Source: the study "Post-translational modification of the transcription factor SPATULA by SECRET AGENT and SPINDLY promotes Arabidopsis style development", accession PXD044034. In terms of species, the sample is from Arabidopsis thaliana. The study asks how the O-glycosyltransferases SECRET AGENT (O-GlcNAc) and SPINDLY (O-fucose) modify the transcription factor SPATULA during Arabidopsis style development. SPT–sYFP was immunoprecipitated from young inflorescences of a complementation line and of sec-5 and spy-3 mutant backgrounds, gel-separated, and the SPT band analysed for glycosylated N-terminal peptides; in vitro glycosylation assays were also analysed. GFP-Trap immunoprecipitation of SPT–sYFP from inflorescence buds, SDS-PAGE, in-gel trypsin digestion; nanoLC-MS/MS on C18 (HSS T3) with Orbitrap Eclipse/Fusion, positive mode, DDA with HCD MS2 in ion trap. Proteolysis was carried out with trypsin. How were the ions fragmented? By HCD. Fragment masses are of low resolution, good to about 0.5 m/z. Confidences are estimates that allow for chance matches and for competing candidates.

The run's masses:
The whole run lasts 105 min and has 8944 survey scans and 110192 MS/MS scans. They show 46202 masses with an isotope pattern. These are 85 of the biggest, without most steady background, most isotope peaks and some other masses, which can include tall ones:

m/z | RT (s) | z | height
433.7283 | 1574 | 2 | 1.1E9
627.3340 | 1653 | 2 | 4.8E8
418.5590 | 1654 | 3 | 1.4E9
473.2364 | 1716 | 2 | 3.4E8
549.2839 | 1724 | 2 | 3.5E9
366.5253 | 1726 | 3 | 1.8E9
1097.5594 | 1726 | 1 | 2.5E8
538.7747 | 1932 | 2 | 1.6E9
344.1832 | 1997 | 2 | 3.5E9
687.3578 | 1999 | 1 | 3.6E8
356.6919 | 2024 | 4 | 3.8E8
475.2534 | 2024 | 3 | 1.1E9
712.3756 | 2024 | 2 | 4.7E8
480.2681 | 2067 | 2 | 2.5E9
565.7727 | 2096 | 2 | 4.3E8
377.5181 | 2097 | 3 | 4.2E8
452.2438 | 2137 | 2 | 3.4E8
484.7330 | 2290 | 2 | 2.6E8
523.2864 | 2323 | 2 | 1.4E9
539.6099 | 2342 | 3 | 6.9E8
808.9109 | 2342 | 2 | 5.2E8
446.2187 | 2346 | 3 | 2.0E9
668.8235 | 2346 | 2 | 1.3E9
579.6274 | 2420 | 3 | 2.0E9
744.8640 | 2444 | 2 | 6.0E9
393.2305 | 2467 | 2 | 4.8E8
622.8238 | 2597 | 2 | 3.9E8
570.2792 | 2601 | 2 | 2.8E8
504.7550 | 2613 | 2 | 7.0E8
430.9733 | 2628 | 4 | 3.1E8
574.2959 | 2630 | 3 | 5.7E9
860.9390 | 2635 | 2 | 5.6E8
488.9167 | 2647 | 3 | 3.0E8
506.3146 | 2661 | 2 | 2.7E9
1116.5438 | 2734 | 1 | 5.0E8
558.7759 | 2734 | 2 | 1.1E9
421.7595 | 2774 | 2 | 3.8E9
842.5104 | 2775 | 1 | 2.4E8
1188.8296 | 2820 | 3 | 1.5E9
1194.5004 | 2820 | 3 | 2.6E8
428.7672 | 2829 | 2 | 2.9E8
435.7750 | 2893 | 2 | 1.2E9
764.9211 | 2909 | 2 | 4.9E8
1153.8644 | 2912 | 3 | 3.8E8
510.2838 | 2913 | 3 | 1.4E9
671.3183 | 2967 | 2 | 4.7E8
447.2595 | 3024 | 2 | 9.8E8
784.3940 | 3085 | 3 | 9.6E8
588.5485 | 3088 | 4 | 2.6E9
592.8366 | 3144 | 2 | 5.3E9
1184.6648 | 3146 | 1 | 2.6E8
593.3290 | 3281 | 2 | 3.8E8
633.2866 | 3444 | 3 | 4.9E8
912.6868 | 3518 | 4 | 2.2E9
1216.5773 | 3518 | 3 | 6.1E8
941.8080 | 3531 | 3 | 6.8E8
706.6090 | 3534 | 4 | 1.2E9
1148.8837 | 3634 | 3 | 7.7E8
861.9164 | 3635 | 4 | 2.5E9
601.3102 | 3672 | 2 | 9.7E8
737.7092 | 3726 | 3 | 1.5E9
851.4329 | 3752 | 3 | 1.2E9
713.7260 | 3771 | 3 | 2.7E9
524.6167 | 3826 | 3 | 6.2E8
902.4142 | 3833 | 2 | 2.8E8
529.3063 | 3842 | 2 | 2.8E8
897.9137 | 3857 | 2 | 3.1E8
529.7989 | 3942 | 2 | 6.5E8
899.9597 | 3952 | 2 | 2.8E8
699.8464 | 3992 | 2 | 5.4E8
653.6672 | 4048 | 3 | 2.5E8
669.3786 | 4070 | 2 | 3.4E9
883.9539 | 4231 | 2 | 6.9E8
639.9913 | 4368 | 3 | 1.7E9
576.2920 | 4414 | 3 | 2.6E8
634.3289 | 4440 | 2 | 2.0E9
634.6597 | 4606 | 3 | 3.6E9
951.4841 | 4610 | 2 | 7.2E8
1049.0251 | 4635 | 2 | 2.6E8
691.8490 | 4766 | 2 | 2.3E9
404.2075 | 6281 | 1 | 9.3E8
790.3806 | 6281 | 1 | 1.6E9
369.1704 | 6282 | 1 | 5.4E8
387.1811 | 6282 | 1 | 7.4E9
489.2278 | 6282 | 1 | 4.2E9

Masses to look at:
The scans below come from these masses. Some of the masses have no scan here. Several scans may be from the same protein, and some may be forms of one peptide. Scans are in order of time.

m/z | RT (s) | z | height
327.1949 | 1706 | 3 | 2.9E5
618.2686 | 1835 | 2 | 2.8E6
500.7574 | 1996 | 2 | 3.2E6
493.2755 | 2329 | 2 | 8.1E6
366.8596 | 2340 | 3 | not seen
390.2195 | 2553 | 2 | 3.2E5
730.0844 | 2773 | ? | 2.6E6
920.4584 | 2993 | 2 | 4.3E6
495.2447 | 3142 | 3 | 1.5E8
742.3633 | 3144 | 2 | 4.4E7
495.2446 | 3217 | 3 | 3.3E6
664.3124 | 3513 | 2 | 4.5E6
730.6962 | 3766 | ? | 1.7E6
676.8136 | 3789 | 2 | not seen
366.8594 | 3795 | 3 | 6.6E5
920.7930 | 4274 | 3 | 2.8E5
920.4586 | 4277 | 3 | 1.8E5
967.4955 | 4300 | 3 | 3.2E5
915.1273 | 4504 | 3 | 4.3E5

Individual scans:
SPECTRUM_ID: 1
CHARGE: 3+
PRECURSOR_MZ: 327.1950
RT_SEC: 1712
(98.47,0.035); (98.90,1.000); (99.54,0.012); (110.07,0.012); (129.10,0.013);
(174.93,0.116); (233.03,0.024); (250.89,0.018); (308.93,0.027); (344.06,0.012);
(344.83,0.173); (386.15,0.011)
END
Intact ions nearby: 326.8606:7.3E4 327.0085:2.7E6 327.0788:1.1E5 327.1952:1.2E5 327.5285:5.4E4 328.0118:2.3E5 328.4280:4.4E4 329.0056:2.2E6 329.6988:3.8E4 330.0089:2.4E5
Peak labels: none
ID: unknown

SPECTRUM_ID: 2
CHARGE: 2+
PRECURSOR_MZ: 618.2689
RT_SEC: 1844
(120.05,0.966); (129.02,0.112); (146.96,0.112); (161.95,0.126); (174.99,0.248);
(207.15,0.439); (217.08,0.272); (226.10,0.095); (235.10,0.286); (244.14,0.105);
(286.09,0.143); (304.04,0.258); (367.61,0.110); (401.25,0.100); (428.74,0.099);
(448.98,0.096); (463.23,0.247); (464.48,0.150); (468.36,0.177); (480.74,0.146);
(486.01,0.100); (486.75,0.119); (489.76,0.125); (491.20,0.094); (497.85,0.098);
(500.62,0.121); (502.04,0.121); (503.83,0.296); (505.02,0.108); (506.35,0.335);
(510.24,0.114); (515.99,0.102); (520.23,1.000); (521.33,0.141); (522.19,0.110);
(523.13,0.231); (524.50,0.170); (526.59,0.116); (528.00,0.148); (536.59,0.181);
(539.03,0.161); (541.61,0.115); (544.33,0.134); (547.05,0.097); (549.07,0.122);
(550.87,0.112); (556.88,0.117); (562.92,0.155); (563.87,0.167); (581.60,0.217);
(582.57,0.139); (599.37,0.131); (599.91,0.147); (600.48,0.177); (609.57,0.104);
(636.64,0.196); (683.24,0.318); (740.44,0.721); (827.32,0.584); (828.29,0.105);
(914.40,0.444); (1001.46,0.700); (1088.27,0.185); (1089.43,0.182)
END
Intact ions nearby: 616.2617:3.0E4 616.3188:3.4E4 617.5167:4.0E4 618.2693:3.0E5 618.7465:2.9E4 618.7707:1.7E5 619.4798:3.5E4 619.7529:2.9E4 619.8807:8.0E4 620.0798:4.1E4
Peak labels: 174.99 -> y1 +R; 463.23 -> y5; 520.23 -> y6 +G; 683.24 -> y7 +Y; 740.44 -> y8 +G; 827.32 -> y9 +S; 914.40 -> y10 +S; 1001.46 -> y11 +S; 235.10 -> b2 +FS; 244.14 -> y2-H2O; 217.08 -> b2-H2O; 304.04 -> b3-H2O; 207.15 -> a2; 521.33 -> y6+i; 828.29 -> y9+i
ID: FSSSSGYGGGSSR, probability 0.99
From: Keratin, type I cytoskeletal 9 (KRT9, P35527, Homo sapiens) (or a close relative), a common contaminant

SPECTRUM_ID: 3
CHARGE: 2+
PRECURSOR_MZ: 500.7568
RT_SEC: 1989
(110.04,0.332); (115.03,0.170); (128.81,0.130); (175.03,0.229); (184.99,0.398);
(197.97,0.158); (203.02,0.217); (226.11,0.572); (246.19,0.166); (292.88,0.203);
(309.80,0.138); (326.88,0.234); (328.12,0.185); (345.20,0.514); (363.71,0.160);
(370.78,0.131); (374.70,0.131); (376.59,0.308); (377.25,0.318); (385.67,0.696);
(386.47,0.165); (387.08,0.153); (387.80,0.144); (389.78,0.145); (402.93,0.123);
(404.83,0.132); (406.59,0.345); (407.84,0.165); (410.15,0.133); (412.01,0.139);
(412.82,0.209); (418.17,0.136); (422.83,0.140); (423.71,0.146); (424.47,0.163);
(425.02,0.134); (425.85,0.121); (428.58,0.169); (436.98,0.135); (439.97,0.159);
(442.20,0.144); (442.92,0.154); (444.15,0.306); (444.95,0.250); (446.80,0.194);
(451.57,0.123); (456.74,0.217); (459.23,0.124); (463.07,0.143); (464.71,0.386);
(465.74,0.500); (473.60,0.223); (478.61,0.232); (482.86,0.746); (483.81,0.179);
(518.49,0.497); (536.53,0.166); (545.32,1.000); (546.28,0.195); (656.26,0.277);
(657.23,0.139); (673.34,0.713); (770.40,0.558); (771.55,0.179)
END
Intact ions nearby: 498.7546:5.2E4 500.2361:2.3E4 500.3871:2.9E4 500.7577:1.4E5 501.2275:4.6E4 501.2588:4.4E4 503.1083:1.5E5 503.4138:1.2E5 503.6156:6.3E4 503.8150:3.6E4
Peak labels: 175.03 -> y1 +R; 246.19 -> y2 +A; 345.20 -> y3 +V; 444.15 -> y4 +V; 545.32 -> y5 +T; 673.34 -> y6 +Q; 770.40 -> y7 +P; 385.67 -> y7^2; 656.26 -> b6; 203.02 -> a2; 546.28 -> y5+i; 657.23 -> b6+i; 771.55 -> y7+i
ID: DDPQTVVAR, probability 0.99
From: Transcription factor IND (IND, O81313)

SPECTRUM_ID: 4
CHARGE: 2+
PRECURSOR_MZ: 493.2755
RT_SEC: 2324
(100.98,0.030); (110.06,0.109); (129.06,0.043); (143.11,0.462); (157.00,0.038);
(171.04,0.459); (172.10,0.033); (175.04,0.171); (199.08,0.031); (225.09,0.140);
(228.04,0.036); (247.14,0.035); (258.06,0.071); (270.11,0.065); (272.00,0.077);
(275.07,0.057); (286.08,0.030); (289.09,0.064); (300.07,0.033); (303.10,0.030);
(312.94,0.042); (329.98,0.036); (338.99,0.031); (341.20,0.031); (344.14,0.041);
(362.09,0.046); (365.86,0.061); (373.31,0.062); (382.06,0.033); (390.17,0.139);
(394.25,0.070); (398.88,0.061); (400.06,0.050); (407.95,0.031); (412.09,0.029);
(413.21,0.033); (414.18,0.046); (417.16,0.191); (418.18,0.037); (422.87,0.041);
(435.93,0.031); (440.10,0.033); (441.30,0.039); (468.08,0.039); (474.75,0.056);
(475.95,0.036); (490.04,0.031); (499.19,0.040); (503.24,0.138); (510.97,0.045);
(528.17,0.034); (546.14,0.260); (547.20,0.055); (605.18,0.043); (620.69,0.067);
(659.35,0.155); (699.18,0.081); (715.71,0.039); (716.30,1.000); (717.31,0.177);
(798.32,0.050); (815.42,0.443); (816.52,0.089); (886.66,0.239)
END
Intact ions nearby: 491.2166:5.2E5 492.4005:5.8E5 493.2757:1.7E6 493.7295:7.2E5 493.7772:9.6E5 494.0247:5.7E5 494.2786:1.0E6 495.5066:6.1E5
Peak labels: 175.04 -> y1 +R; 289.09 -> y2 +N; 546.14 -> y5 +AGE; 659.35 -> y6 +L; 886.66 -> y8 +IN; 440.10 -> b4; 528.17 -> y5-H2O; 547.20 -> y5+i
ID: VINLAGENR, probability 0.90
From: Uncharacterized protein (Q0WR39)

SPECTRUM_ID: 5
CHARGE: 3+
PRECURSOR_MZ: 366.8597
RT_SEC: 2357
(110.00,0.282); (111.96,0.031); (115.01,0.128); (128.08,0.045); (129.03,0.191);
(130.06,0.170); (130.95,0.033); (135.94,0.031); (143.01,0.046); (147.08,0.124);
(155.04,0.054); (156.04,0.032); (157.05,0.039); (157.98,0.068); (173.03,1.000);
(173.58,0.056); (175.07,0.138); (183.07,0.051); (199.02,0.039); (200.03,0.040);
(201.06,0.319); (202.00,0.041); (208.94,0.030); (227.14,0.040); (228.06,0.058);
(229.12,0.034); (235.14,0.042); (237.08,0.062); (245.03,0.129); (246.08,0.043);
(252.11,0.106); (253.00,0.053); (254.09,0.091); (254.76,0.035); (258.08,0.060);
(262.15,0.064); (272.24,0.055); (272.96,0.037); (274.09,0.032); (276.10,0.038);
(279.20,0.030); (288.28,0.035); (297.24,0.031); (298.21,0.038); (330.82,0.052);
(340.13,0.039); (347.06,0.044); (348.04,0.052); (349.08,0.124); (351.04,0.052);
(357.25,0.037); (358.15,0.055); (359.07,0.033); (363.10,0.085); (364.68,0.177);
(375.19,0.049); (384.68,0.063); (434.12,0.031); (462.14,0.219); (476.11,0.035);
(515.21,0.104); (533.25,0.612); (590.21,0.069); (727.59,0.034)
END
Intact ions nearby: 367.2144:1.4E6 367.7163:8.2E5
Peak labels: 147.08 -> y1 +K; 276.10 -> y2 +E; 363.10 -> y3 +S; 590.21 -> y5 +NL; 364.68 -> y6^2 +H; 143.01 -> b2 +AA; 129.03 -> y1-H2O; 254.09 -> b3-H2O; 115.01 -> a2; 110.00 -> immonium H
ID: AAEVHNLSEK with an M+1 precursor, probability 0.90
From: Transcription factor SPATULA (SPT, Q9FUA4)

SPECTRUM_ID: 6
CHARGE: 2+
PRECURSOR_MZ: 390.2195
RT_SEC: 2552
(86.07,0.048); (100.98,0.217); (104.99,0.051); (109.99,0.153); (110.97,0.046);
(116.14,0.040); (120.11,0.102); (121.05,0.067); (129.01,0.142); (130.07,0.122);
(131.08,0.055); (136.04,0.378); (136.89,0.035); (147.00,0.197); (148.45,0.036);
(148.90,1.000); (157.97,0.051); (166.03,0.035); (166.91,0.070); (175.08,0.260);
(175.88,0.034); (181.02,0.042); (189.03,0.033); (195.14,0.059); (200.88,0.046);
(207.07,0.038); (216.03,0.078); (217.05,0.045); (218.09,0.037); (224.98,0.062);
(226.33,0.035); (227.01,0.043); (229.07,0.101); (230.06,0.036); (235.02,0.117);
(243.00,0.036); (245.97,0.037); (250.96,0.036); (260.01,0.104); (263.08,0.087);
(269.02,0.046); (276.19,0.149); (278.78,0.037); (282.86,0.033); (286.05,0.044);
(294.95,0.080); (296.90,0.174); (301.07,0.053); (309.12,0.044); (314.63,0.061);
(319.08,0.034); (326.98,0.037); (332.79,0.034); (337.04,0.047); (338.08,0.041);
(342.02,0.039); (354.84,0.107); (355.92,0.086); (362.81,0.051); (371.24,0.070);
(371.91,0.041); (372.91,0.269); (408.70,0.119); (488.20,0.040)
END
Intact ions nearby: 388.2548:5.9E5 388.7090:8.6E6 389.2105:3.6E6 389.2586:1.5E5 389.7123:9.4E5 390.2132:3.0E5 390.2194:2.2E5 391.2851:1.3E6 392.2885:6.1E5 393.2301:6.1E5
Peak labels: 260.01 -> y2 +IK; 175.08 -> b2 +SS; 276.19 -> b3 +T; 129.01 -> y1-H2O; 147.00 -> y1 or a2; 86.07 -> immonium L/I
ID: SSTGSVIK with an M+1 precursor, probability 0.45
From: PWWP domain-containing protein 1 (PDP1, F4K4D6), if the peptide is right

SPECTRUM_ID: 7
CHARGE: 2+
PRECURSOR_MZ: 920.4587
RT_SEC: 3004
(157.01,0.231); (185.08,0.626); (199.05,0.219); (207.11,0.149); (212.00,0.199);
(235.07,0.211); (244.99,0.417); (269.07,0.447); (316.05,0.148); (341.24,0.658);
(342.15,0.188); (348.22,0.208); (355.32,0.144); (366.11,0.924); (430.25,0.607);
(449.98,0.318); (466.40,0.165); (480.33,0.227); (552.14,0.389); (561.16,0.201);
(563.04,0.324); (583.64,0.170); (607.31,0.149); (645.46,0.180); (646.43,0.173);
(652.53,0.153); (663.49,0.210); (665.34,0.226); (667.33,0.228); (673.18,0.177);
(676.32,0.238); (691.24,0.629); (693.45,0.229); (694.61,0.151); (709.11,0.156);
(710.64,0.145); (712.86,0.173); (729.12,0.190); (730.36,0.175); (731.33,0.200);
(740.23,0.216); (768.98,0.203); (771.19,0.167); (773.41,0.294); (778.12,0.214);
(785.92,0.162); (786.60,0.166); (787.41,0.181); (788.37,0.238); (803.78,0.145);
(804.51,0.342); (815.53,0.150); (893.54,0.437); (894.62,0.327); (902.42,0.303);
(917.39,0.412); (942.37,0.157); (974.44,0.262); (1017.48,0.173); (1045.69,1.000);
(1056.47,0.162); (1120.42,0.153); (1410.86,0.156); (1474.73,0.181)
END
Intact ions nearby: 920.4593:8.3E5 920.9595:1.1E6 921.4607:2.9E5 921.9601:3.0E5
Peak labels: 269.07 -> y2 +SY; 366.11 -> y3 +P; 480.33 -> y4 +N; 355.32 -> b3 +ILQ; 676.32 -> b6 +PHS; 804.51 -> b7 +Q; 917.39 -> b8 +I; 974.44 -> b9 +G; 1045.69 -> b10 +A; 645.46 -> b12^2 +PM[Oxidation]; 1474.73 -> b14 +AN; 787.41 -> b7-NH3; 199.05 -> a2; 561.16 -> a5; 786.60 -> b15^2 or b7-H2O
ID: ILQPHSQIGAPM[Oxidation]ANPSY, probability 0.98
From: Transcription factor IND (IND, O81313)

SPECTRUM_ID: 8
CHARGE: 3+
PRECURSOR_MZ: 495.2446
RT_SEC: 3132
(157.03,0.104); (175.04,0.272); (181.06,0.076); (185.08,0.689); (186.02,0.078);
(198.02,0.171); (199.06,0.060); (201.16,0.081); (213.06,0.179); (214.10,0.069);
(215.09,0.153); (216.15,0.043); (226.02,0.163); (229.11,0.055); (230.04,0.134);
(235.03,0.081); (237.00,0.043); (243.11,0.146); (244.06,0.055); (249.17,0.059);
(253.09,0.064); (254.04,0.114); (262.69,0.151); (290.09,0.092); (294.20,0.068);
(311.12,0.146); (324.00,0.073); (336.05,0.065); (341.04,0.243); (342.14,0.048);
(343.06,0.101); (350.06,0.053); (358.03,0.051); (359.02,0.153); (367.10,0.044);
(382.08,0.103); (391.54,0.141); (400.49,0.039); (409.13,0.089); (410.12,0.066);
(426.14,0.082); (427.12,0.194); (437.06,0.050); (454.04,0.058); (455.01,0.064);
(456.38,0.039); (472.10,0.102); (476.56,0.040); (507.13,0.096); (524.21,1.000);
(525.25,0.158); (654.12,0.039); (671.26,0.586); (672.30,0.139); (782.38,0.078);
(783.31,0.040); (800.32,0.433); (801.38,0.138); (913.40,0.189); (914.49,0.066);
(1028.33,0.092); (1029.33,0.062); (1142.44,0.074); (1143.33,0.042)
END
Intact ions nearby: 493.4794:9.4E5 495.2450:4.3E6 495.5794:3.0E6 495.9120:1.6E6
Peak labels: 175.04 -> y1 +R; 290.09 -> y2 +D; 427.12 -> y3 +H; 524.21 -> y4 +P; 262.69 -> y4^2; 671.26 -> y5 +F; 800.32 -> y6 +E; 913.40 -> y7 +L; 1028.33 -> y8 +D; 1142.44 -> y9 +N; 213.06 -> b2 +VL; 157.03 -> y1-H2O; 409.13 -> y3-H2O; 507.13 -> y4-NH3; 782.38 -> y6-H2O; 185.08 -> a2; 525.25 -> y4+i; 672.30 -> y5+i; 801.38 -> y6+i; 914.49 -> y7+i; 1029.33 -> y8+i; 1143.33 -> y9+i
ID: VLENDLEFPHDR, probability 0.99
From: Probable UDP-N-acetylglucosamine--peptide N-acetylglucosaminyltransferase SEC (SEC, Q9M8Y0)

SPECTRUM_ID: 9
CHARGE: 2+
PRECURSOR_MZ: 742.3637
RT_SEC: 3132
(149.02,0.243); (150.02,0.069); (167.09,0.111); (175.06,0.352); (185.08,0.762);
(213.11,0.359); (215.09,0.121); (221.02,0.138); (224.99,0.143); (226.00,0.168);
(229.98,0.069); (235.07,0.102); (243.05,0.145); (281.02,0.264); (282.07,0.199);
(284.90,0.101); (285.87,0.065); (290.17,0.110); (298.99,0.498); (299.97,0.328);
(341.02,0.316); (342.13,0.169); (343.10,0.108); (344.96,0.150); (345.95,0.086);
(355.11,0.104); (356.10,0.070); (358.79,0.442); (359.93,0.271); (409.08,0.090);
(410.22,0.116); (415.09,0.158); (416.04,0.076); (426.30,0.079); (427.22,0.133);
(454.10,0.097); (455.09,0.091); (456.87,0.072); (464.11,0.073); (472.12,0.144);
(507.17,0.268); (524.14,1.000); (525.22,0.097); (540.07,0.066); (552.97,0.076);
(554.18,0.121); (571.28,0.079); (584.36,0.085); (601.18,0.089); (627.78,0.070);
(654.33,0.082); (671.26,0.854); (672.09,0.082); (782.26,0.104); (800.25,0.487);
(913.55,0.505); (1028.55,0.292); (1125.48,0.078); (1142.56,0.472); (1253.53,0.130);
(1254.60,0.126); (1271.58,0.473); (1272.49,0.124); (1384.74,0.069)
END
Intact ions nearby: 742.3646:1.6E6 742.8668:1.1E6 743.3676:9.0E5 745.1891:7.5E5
The same neutral mass as scan 8, in a different charge state and at about the same time. Recurring here: that scan's y2, y3, y4, y5, y6, y7, y8 and y9.
Peak labels: 175.06 -> y1 +R; 290.17 -> y2 +D; 427.22 -> y3 +H; 524.14 -> y4 +P; 671.26 -> y5 +F; 800.25 -> y6 +E; 913.55 -> y7 +L; 1028.55 -> y8 +D; 1142.56 -> y9 +N; 1271.58 -> y10 +E; 1384.74 -> y11 +L; 213.11 -> b2 +VL; 571.28 -> b5 +END; 409.08 -> y3-H2O; 410.22 -> y3-NH3; 507.17 -> y4-NH3; 654.33 -> y5-NH3; 782.26 -> y6-H2O; 1125.48 -> y9-NH3; 1253.53 -> y10-H2O; 552.97 -> b5-H2O; 554.18 -> b5-NH3; 185.08 -> a2; 525.22 -> y4+i; 672.09 -> y5+i; 1254.60 -> y10-H2O+i; 1272.49 -> y10+i
ID: VLENDLEFPHDR, probability 0.99
From: Probable UDP-N-acetylglucosamine--peptide N-acetylglucosaminyltransferase SEC (SEC, Q9M8Y0)

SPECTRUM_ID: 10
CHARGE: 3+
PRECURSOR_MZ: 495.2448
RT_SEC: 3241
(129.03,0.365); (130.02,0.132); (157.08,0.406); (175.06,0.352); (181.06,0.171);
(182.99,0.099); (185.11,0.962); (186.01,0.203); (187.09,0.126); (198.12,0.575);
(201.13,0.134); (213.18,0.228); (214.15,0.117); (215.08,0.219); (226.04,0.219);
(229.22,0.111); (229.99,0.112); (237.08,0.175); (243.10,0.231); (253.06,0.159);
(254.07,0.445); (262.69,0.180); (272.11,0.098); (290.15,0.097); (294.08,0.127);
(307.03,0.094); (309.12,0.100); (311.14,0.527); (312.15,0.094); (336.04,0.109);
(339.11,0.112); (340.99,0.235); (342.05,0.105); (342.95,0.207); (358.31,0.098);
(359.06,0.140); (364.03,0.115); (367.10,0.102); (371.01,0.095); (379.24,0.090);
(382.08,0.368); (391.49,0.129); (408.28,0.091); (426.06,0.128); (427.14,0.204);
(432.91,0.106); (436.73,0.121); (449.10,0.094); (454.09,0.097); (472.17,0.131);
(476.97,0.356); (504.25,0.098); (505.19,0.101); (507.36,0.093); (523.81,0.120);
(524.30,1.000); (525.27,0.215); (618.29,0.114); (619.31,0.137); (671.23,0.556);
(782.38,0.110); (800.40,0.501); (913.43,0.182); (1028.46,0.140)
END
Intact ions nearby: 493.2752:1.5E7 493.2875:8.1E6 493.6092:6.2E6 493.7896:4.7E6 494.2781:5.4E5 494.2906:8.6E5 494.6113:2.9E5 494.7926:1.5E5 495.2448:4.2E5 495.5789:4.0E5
Same neutral mass as scan 9, in a different charge state, but 2 min later. Shared peaks include that scan's y1, y2, y3, y4, y5, y6, y7 and y8.
Peak labels: 175.06 -> y1 +R; 290.15 -> y2 +D; 427.14 -> y3 +H; 524.30 -> y4 +P; 262.69 -> y4^2; 671.23 -> y5 +F; 800.40 -> y6 +E; 913.43 -> y7 +L; 1028.46 -> y8 +D; 213.18 -> b2 +VL; 342.95 -> b6^2; 157.08 -> y1-H2O; 272.11 -> y2-H2O; 782.38 -> y6-H2O; 185.11 -> a2; 525.27 -> y4+i
ID: VLENDLEFPHDR, probability 0.99
From: Probable UDP-N-acetylglucosamine--peptide N-acetylglucosaminyltransferase SEC (SEC, Q9M8Y0)

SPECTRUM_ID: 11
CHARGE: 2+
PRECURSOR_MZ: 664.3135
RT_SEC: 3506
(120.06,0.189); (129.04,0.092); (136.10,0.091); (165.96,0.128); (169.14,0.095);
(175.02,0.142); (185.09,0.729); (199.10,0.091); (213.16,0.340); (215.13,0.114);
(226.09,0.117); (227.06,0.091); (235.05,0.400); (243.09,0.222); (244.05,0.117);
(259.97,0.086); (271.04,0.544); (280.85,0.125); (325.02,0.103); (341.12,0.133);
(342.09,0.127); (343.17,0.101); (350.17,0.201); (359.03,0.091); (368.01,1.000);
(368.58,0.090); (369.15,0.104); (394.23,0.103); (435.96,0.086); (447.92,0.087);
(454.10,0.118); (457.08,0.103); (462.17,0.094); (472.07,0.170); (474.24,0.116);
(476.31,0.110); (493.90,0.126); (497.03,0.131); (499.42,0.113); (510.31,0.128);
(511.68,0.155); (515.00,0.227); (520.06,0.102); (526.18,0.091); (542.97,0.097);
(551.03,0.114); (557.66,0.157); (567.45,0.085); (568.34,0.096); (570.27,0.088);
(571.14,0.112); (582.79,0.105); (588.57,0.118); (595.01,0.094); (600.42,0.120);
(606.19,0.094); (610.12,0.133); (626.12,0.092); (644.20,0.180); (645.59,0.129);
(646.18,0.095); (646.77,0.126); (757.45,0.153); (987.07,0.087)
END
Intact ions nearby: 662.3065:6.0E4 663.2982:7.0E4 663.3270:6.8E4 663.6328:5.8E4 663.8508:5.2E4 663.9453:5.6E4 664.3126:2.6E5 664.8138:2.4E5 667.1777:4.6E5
Against scan 8, this peptide measures about 156.10 Da lighter. Shared peaks include that scan's b2. Moved by the same mass: scan 8's y3 to 271.04 (y2 here), y4 to 368.01 (y3 here), y5 to 515.00 (y4 here), y6 to 644.20 (y5 here), y7 to 757.45 (y6 here).
Peak labels: 271.04 -> y2 +HD; 368.01 -> y3 +P; 515.00 -> y4 +F; 644.20 -> y5 +E; 757.45 -> y6 +L; 493.90 -> y8^2 +ND; 213.16 -> b2 +VL; 571.14 -> b5 +END; 185.09 -> a2; 120.06 -> immonium F
ID: VLENDLEFPHD, probability 0.99
From: Probable UDP-N-acetylglucosamine--peptide N-acetylglucosaminyltransferase SEC (SEC, Q9M8Y0)

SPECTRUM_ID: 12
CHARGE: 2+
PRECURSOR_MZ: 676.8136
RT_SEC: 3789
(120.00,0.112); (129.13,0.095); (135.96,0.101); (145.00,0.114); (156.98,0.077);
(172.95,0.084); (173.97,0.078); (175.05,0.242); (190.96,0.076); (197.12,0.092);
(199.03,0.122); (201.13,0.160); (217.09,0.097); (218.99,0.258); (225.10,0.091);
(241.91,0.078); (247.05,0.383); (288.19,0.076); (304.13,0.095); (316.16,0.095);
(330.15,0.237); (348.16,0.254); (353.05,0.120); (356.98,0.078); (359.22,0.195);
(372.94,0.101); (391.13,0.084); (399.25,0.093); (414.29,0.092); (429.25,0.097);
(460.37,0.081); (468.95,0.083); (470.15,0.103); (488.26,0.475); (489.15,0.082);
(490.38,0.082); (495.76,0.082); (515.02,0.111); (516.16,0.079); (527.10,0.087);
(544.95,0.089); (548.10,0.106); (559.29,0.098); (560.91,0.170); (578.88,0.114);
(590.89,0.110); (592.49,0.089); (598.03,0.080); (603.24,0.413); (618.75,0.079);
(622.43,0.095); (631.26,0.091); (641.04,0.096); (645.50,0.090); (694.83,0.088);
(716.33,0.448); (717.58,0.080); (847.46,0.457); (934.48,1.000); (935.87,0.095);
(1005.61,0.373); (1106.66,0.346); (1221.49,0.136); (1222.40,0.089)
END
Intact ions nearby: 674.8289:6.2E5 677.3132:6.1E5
Peak labels: 175.05 -> y1 +R; 288.19 -> y2 +I; 359.22 -> y3 +A; 488.26 -> y4 +E; 603.24 -> y5 +D; 716.33 -> y6 +L; 847.46 -> y7 +M; 934.48 -> y8 +S; 1005.61 -> y9 +A; 1106.66 -> y10 +T; 1221.49 -> y11 +D; 247.05 -> b2 +MD; 348.16 -> b3 +T; 156.98 -> y1-H2O; 330.15 -> b3-H2O; 218.99 -> a2; 391.13 -> a4; 489.15 -> y4+i; 1222.40 -> y11+i
ID: MDTASMLDEAIR, probability 0.99
From: Transcription factor IND (IND, O81313) (or a close relative)

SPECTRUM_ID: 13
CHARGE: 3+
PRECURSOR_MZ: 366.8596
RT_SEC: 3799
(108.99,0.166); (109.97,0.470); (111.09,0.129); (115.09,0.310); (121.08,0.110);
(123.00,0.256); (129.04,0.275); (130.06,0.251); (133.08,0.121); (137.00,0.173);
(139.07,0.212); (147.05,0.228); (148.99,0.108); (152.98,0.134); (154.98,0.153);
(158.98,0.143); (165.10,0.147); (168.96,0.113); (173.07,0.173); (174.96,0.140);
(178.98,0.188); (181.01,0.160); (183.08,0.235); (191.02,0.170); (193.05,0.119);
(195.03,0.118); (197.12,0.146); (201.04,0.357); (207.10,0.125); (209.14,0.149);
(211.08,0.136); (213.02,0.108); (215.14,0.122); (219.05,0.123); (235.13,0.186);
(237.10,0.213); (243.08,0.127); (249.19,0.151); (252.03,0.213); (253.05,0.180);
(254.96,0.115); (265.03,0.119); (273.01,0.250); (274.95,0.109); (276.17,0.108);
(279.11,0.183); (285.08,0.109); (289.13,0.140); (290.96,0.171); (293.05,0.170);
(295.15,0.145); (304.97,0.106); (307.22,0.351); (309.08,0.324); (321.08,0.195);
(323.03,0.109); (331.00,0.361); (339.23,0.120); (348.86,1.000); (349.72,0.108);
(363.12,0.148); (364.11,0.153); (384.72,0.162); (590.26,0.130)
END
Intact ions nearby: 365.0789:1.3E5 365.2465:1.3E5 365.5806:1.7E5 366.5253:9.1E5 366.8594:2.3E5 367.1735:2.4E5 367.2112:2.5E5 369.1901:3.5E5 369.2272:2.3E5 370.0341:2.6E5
Peak labels: 384.72 -> y7^2; 215.14 -> b2 +DV; 201.04 -> y5^3 or y3^2; 348.86 -> y6^2 or b7^2
ID: DVDAPKAEPR with an M+1 precursor, probability 0.65; or AAEVHNLSEK with an M+1 precursor, probability 0.05
More than one sequence is compatible with the scan.
From: PWWP domain-containing protein 1 (PDP1, F4K4D6), if the peptide is right

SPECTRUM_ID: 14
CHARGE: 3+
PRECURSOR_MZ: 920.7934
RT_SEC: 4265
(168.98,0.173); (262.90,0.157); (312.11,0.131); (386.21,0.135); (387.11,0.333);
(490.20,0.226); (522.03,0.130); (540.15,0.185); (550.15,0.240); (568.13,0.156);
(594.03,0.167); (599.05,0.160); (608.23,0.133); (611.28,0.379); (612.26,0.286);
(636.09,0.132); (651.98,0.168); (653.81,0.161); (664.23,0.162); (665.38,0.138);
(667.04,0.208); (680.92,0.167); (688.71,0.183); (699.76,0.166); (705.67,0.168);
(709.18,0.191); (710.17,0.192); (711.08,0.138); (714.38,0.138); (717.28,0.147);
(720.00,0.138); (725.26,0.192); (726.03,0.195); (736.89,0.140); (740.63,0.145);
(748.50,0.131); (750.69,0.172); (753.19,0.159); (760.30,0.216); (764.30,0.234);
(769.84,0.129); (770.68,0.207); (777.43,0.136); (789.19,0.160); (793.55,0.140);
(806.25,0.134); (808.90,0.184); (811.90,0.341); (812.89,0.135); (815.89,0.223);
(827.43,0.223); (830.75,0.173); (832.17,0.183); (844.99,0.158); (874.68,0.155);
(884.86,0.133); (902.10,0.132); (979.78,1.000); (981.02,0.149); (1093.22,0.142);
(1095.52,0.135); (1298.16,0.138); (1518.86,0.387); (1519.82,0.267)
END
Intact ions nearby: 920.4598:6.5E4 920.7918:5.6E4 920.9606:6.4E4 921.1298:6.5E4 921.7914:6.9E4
Peak labels: 386.21 -> y3 +PNR; 611.28 -> y5 +PK; 979.78 -> y9; 1518.86 -> y14; 760.30 -> y14^2; 568.13 -> b4; 793.55 -> y7-H2O; 387.11 -> b3-H2O; 550.15 -> b4-H2O; 1095.52 -> b9-H2O; 540.15 -> a4; 710.17 -> y6 or b12-H2O^2; 1519.82 -> y14+i
ID: EM[Oxidation]QYMIAVMQPVDIDPATVPKPNR with an M+1 precursor, probability 0.85
From: Transcription factor IND (IND, O81313)

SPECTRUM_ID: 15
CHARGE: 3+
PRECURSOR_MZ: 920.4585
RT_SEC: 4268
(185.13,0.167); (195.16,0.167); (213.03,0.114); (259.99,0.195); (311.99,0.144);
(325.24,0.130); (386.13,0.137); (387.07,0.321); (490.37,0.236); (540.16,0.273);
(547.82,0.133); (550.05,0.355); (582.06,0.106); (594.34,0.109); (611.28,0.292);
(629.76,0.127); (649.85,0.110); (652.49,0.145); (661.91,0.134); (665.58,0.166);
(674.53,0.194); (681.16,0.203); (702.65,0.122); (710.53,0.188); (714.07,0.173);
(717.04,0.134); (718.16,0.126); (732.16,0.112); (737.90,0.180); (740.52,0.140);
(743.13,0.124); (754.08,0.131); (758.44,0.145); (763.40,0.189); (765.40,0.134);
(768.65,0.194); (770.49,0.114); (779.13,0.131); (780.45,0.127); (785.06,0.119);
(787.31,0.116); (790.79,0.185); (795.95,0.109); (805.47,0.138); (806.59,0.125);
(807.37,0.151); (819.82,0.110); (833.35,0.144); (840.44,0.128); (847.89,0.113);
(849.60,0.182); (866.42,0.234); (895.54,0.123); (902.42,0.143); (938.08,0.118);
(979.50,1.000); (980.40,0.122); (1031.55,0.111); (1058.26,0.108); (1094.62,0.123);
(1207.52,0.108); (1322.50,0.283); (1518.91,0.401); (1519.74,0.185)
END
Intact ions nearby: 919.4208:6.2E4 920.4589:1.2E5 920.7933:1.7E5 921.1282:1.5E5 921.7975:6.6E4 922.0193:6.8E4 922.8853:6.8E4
Peak labels: 386.13 -> y3 +PNR; 611.28 -> y5 +PK; 979.50 -> y9; 490.37 -> y9^2; 1094.62 -> y10 +D; 547.82 -> y10^2; 1207.52 -> y11 +I; 1322.50 -> y12 +D; 661.91 -> y12^2; 1518.91 -> y14 +PV; 1031.55 -> y19^2; 833.35 -> b14^2; 594.34 -> y5-NH3; 387.07 -> b3-H2O; 681.16 -> b5-H2O; 540.16 -> a4; 550.05 -> b4-H2O or y15^3; 710.53 -> y6 or b12-H2O^2; 980.40 -> y9+i; 1519.74 -> y14+i
ID: EM[Oxidation]QYMIAVMQPVDIDPATVPKPNR, probability 0.85
From: Transcription factor IND (IND, O81313)

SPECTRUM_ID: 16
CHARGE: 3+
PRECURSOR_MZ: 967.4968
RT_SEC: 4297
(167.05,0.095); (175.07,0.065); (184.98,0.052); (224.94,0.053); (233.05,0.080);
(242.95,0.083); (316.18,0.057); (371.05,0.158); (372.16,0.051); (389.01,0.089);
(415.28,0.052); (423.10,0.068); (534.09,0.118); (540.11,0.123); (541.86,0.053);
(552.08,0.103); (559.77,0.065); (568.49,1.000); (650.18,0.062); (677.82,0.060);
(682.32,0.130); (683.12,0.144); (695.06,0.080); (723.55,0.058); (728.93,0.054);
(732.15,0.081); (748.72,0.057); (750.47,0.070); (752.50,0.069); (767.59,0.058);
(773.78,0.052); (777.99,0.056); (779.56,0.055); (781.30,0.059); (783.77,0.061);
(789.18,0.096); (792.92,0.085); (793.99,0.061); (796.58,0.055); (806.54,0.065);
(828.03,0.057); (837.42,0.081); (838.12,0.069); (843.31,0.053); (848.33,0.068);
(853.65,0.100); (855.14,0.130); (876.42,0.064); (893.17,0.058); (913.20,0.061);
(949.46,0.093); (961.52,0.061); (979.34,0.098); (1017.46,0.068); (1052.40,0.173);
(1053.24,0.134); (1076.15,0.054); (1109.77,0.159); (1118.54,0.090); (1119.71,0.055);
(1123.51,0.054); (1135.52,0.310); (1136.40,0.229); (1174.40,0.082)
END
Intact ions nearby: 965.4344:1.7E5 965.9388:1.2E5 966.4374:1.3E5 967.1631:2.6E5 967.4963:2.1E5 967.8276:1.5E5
Peak labels: 175.07 -> y1 +R; 1135.52 -> y10; 568.49 -> y10^2; 682.32 -> y12^2 +ID; 789.18 -> y14^2 +VD; 1052.40 -> y19^2; 1174.40 -> y21^2 +MI; 389.01 -> b3 +EMQ; 552.08 -> b4 +Y; 683.12 -> b5 +M; 848.33 -> y7-H2O; 1118.54 -> y10-NH3; 242.95 -> b2-H2O; 371.05 -> b3-H2O; 534.09 -> b4-H2O; 233.05 -> a2; 372.16 -> b3-H2O+i; 1119.71 -> y10-NH3+i; 1136.40 -> y10+i
ID: EMQYMIAVMQPVDIDPATVPKPNRR with an M+1 precursor, probability 0.98
From: Transcription factor IND (IND, O81313)

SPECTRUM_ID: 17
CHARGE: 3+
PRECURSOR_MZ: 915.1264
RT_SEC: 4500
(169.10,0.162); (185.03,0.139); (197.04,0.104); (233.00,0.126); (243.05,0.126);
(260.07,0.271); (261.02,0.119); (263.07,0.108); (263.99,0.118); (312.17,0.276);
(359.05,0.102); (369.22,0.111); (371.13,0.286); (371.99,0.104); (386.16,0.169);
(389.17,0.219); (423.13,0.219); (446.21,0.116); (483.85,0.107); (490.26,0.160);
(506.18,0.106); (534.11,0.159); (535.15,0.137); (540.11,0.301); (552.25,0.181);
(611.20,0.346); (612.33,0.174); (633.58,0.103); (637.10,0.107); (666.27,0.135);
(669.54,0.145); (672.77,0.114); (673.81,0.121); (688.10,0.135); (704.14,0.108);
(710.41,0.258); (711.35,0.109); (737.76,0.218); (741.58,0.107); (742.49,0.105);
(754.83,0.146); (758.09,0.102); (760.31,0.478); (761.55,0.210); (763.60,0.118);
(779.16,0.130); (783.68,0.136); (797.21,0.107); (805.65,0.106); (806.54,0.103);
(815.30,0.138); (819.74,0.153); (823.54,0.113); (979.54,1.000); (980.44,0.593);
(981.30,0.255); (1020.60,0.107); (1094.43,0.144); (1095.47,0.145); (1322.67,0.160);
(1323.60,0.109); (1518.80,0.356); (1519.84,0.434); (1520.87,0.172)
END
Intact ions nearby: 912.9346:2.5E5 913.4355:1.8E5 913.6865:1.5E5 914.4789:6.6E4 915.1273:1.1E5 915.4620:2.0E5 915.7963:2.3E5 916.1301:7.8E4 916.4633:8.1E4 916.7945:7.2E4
Against scan 15, the neutral mass is about 16.00 Da lighter. Shared peaks include that scan's y3, y5, y9, y9^2, y10, y12 and y14.
Peak labels: 386.16 -> y3 +PNR; 611.20 -> y5 +PK; 710.41 -> y6 +V; 979.54 -> y9 +PAT; 490.26 -> y9^2; 1094.43 -> y10 +D; 1322.67 -> y12 +DI; 1518.80 -> y14 +PV; 389.17 -> b3 +EMQ; 552.25 -> b4 +Y; 483.85 -> b8^2; 243.05 -> b2-H2O; 371.13 -> b3-H2O; 534.11 -> b4-H2O; 666.27 -> b5-NH3; 233.00 -> a2; 760.31 -> y14^2 or b13-H2O^2; 371.99 -> b3-H2O+i; 612.33 -> y5+i; 980.44 -> y9+i; 1323.60 -> y12+i
ID: EMQYMIAVMQPVDIDPATVPKPNR, probability 0.90
From: Transcription factor IND (IND, O81313)

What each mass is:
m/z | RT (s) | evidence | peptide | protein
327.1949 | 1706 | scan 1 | unlabelled | -
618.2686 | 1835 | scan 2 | FSSSSGYGGGSSR | KRT9 of Homo sapiens (or a close relative), a contaminant
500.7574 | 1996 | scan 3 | DDPQTVVAR | IND
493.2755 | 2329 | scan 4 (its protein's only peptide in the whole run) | VINLAGENR | Uncharacterized protein (Q0WR39) (rests on one peptide)
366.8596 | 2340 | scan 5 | AAEVHNLSEK with an M+1 precursor | SPT
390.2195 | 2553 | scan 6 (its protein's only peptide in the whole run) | SSTGSVIK with an M+1 precursor (only a guess) | PDP1, if the peptide is right (rests on one peptide)
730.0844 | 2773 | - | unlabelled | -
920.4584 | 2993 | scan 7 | ILQPHSQIGAPM[Oxidation]ANPSY | IND
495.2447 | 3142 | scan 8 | VLENDLEFPHDR | SEC
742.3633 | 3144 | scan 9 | VLENDLEFPHDR | SEC
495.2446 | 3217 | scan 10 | VLENDLEFPHDR | SEC
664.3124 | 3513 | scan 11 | VLENDLEFPHD | SEC
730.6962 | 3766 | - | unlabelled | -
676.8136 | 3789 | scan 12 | MDTASMLDEAIR | IND (or a close relative)
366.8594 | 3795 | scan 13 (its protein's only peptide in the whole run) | DVDAPKAEPR with an M+1 precursor (uncertain) | PDP1, if the peptide is right (rests on one peptide)
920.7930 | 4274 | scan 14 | EM[Oxidation]QYMIAVMQPVDIDPATVPKPNR with an M+1 precursor | IND
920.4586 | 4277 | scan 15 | EM[Oxidation]QYMIAVMQPVDIDPATVPKPNR | IND
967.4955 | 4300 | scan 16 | EMQYMIAVMQPVDIDPATVPKPNRR with an M+1 precursor | IND
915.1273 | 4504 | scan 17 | EMQYMIAVMQPVDIDPATVPKPNR | IND

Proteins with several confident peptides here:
- Scans 3, 7, 12, 14, 15, 16 and 17: 5 peptides of Transcription factor IND (IND, O81313). These scans cover residues 90-114, 120-128, 151-162 and 173-189 of its 198 residues. 1 of the peptides could also come from a close relative.
- Scans 8, 9, 10 and 11: 2 peptides of Probable UDP-N-acetylglucosamine--peptide N-acetylglucosaminyltransferase SEC (SEC, Q9M8Y0). These scans cover residues 966-977 of its 977 residues.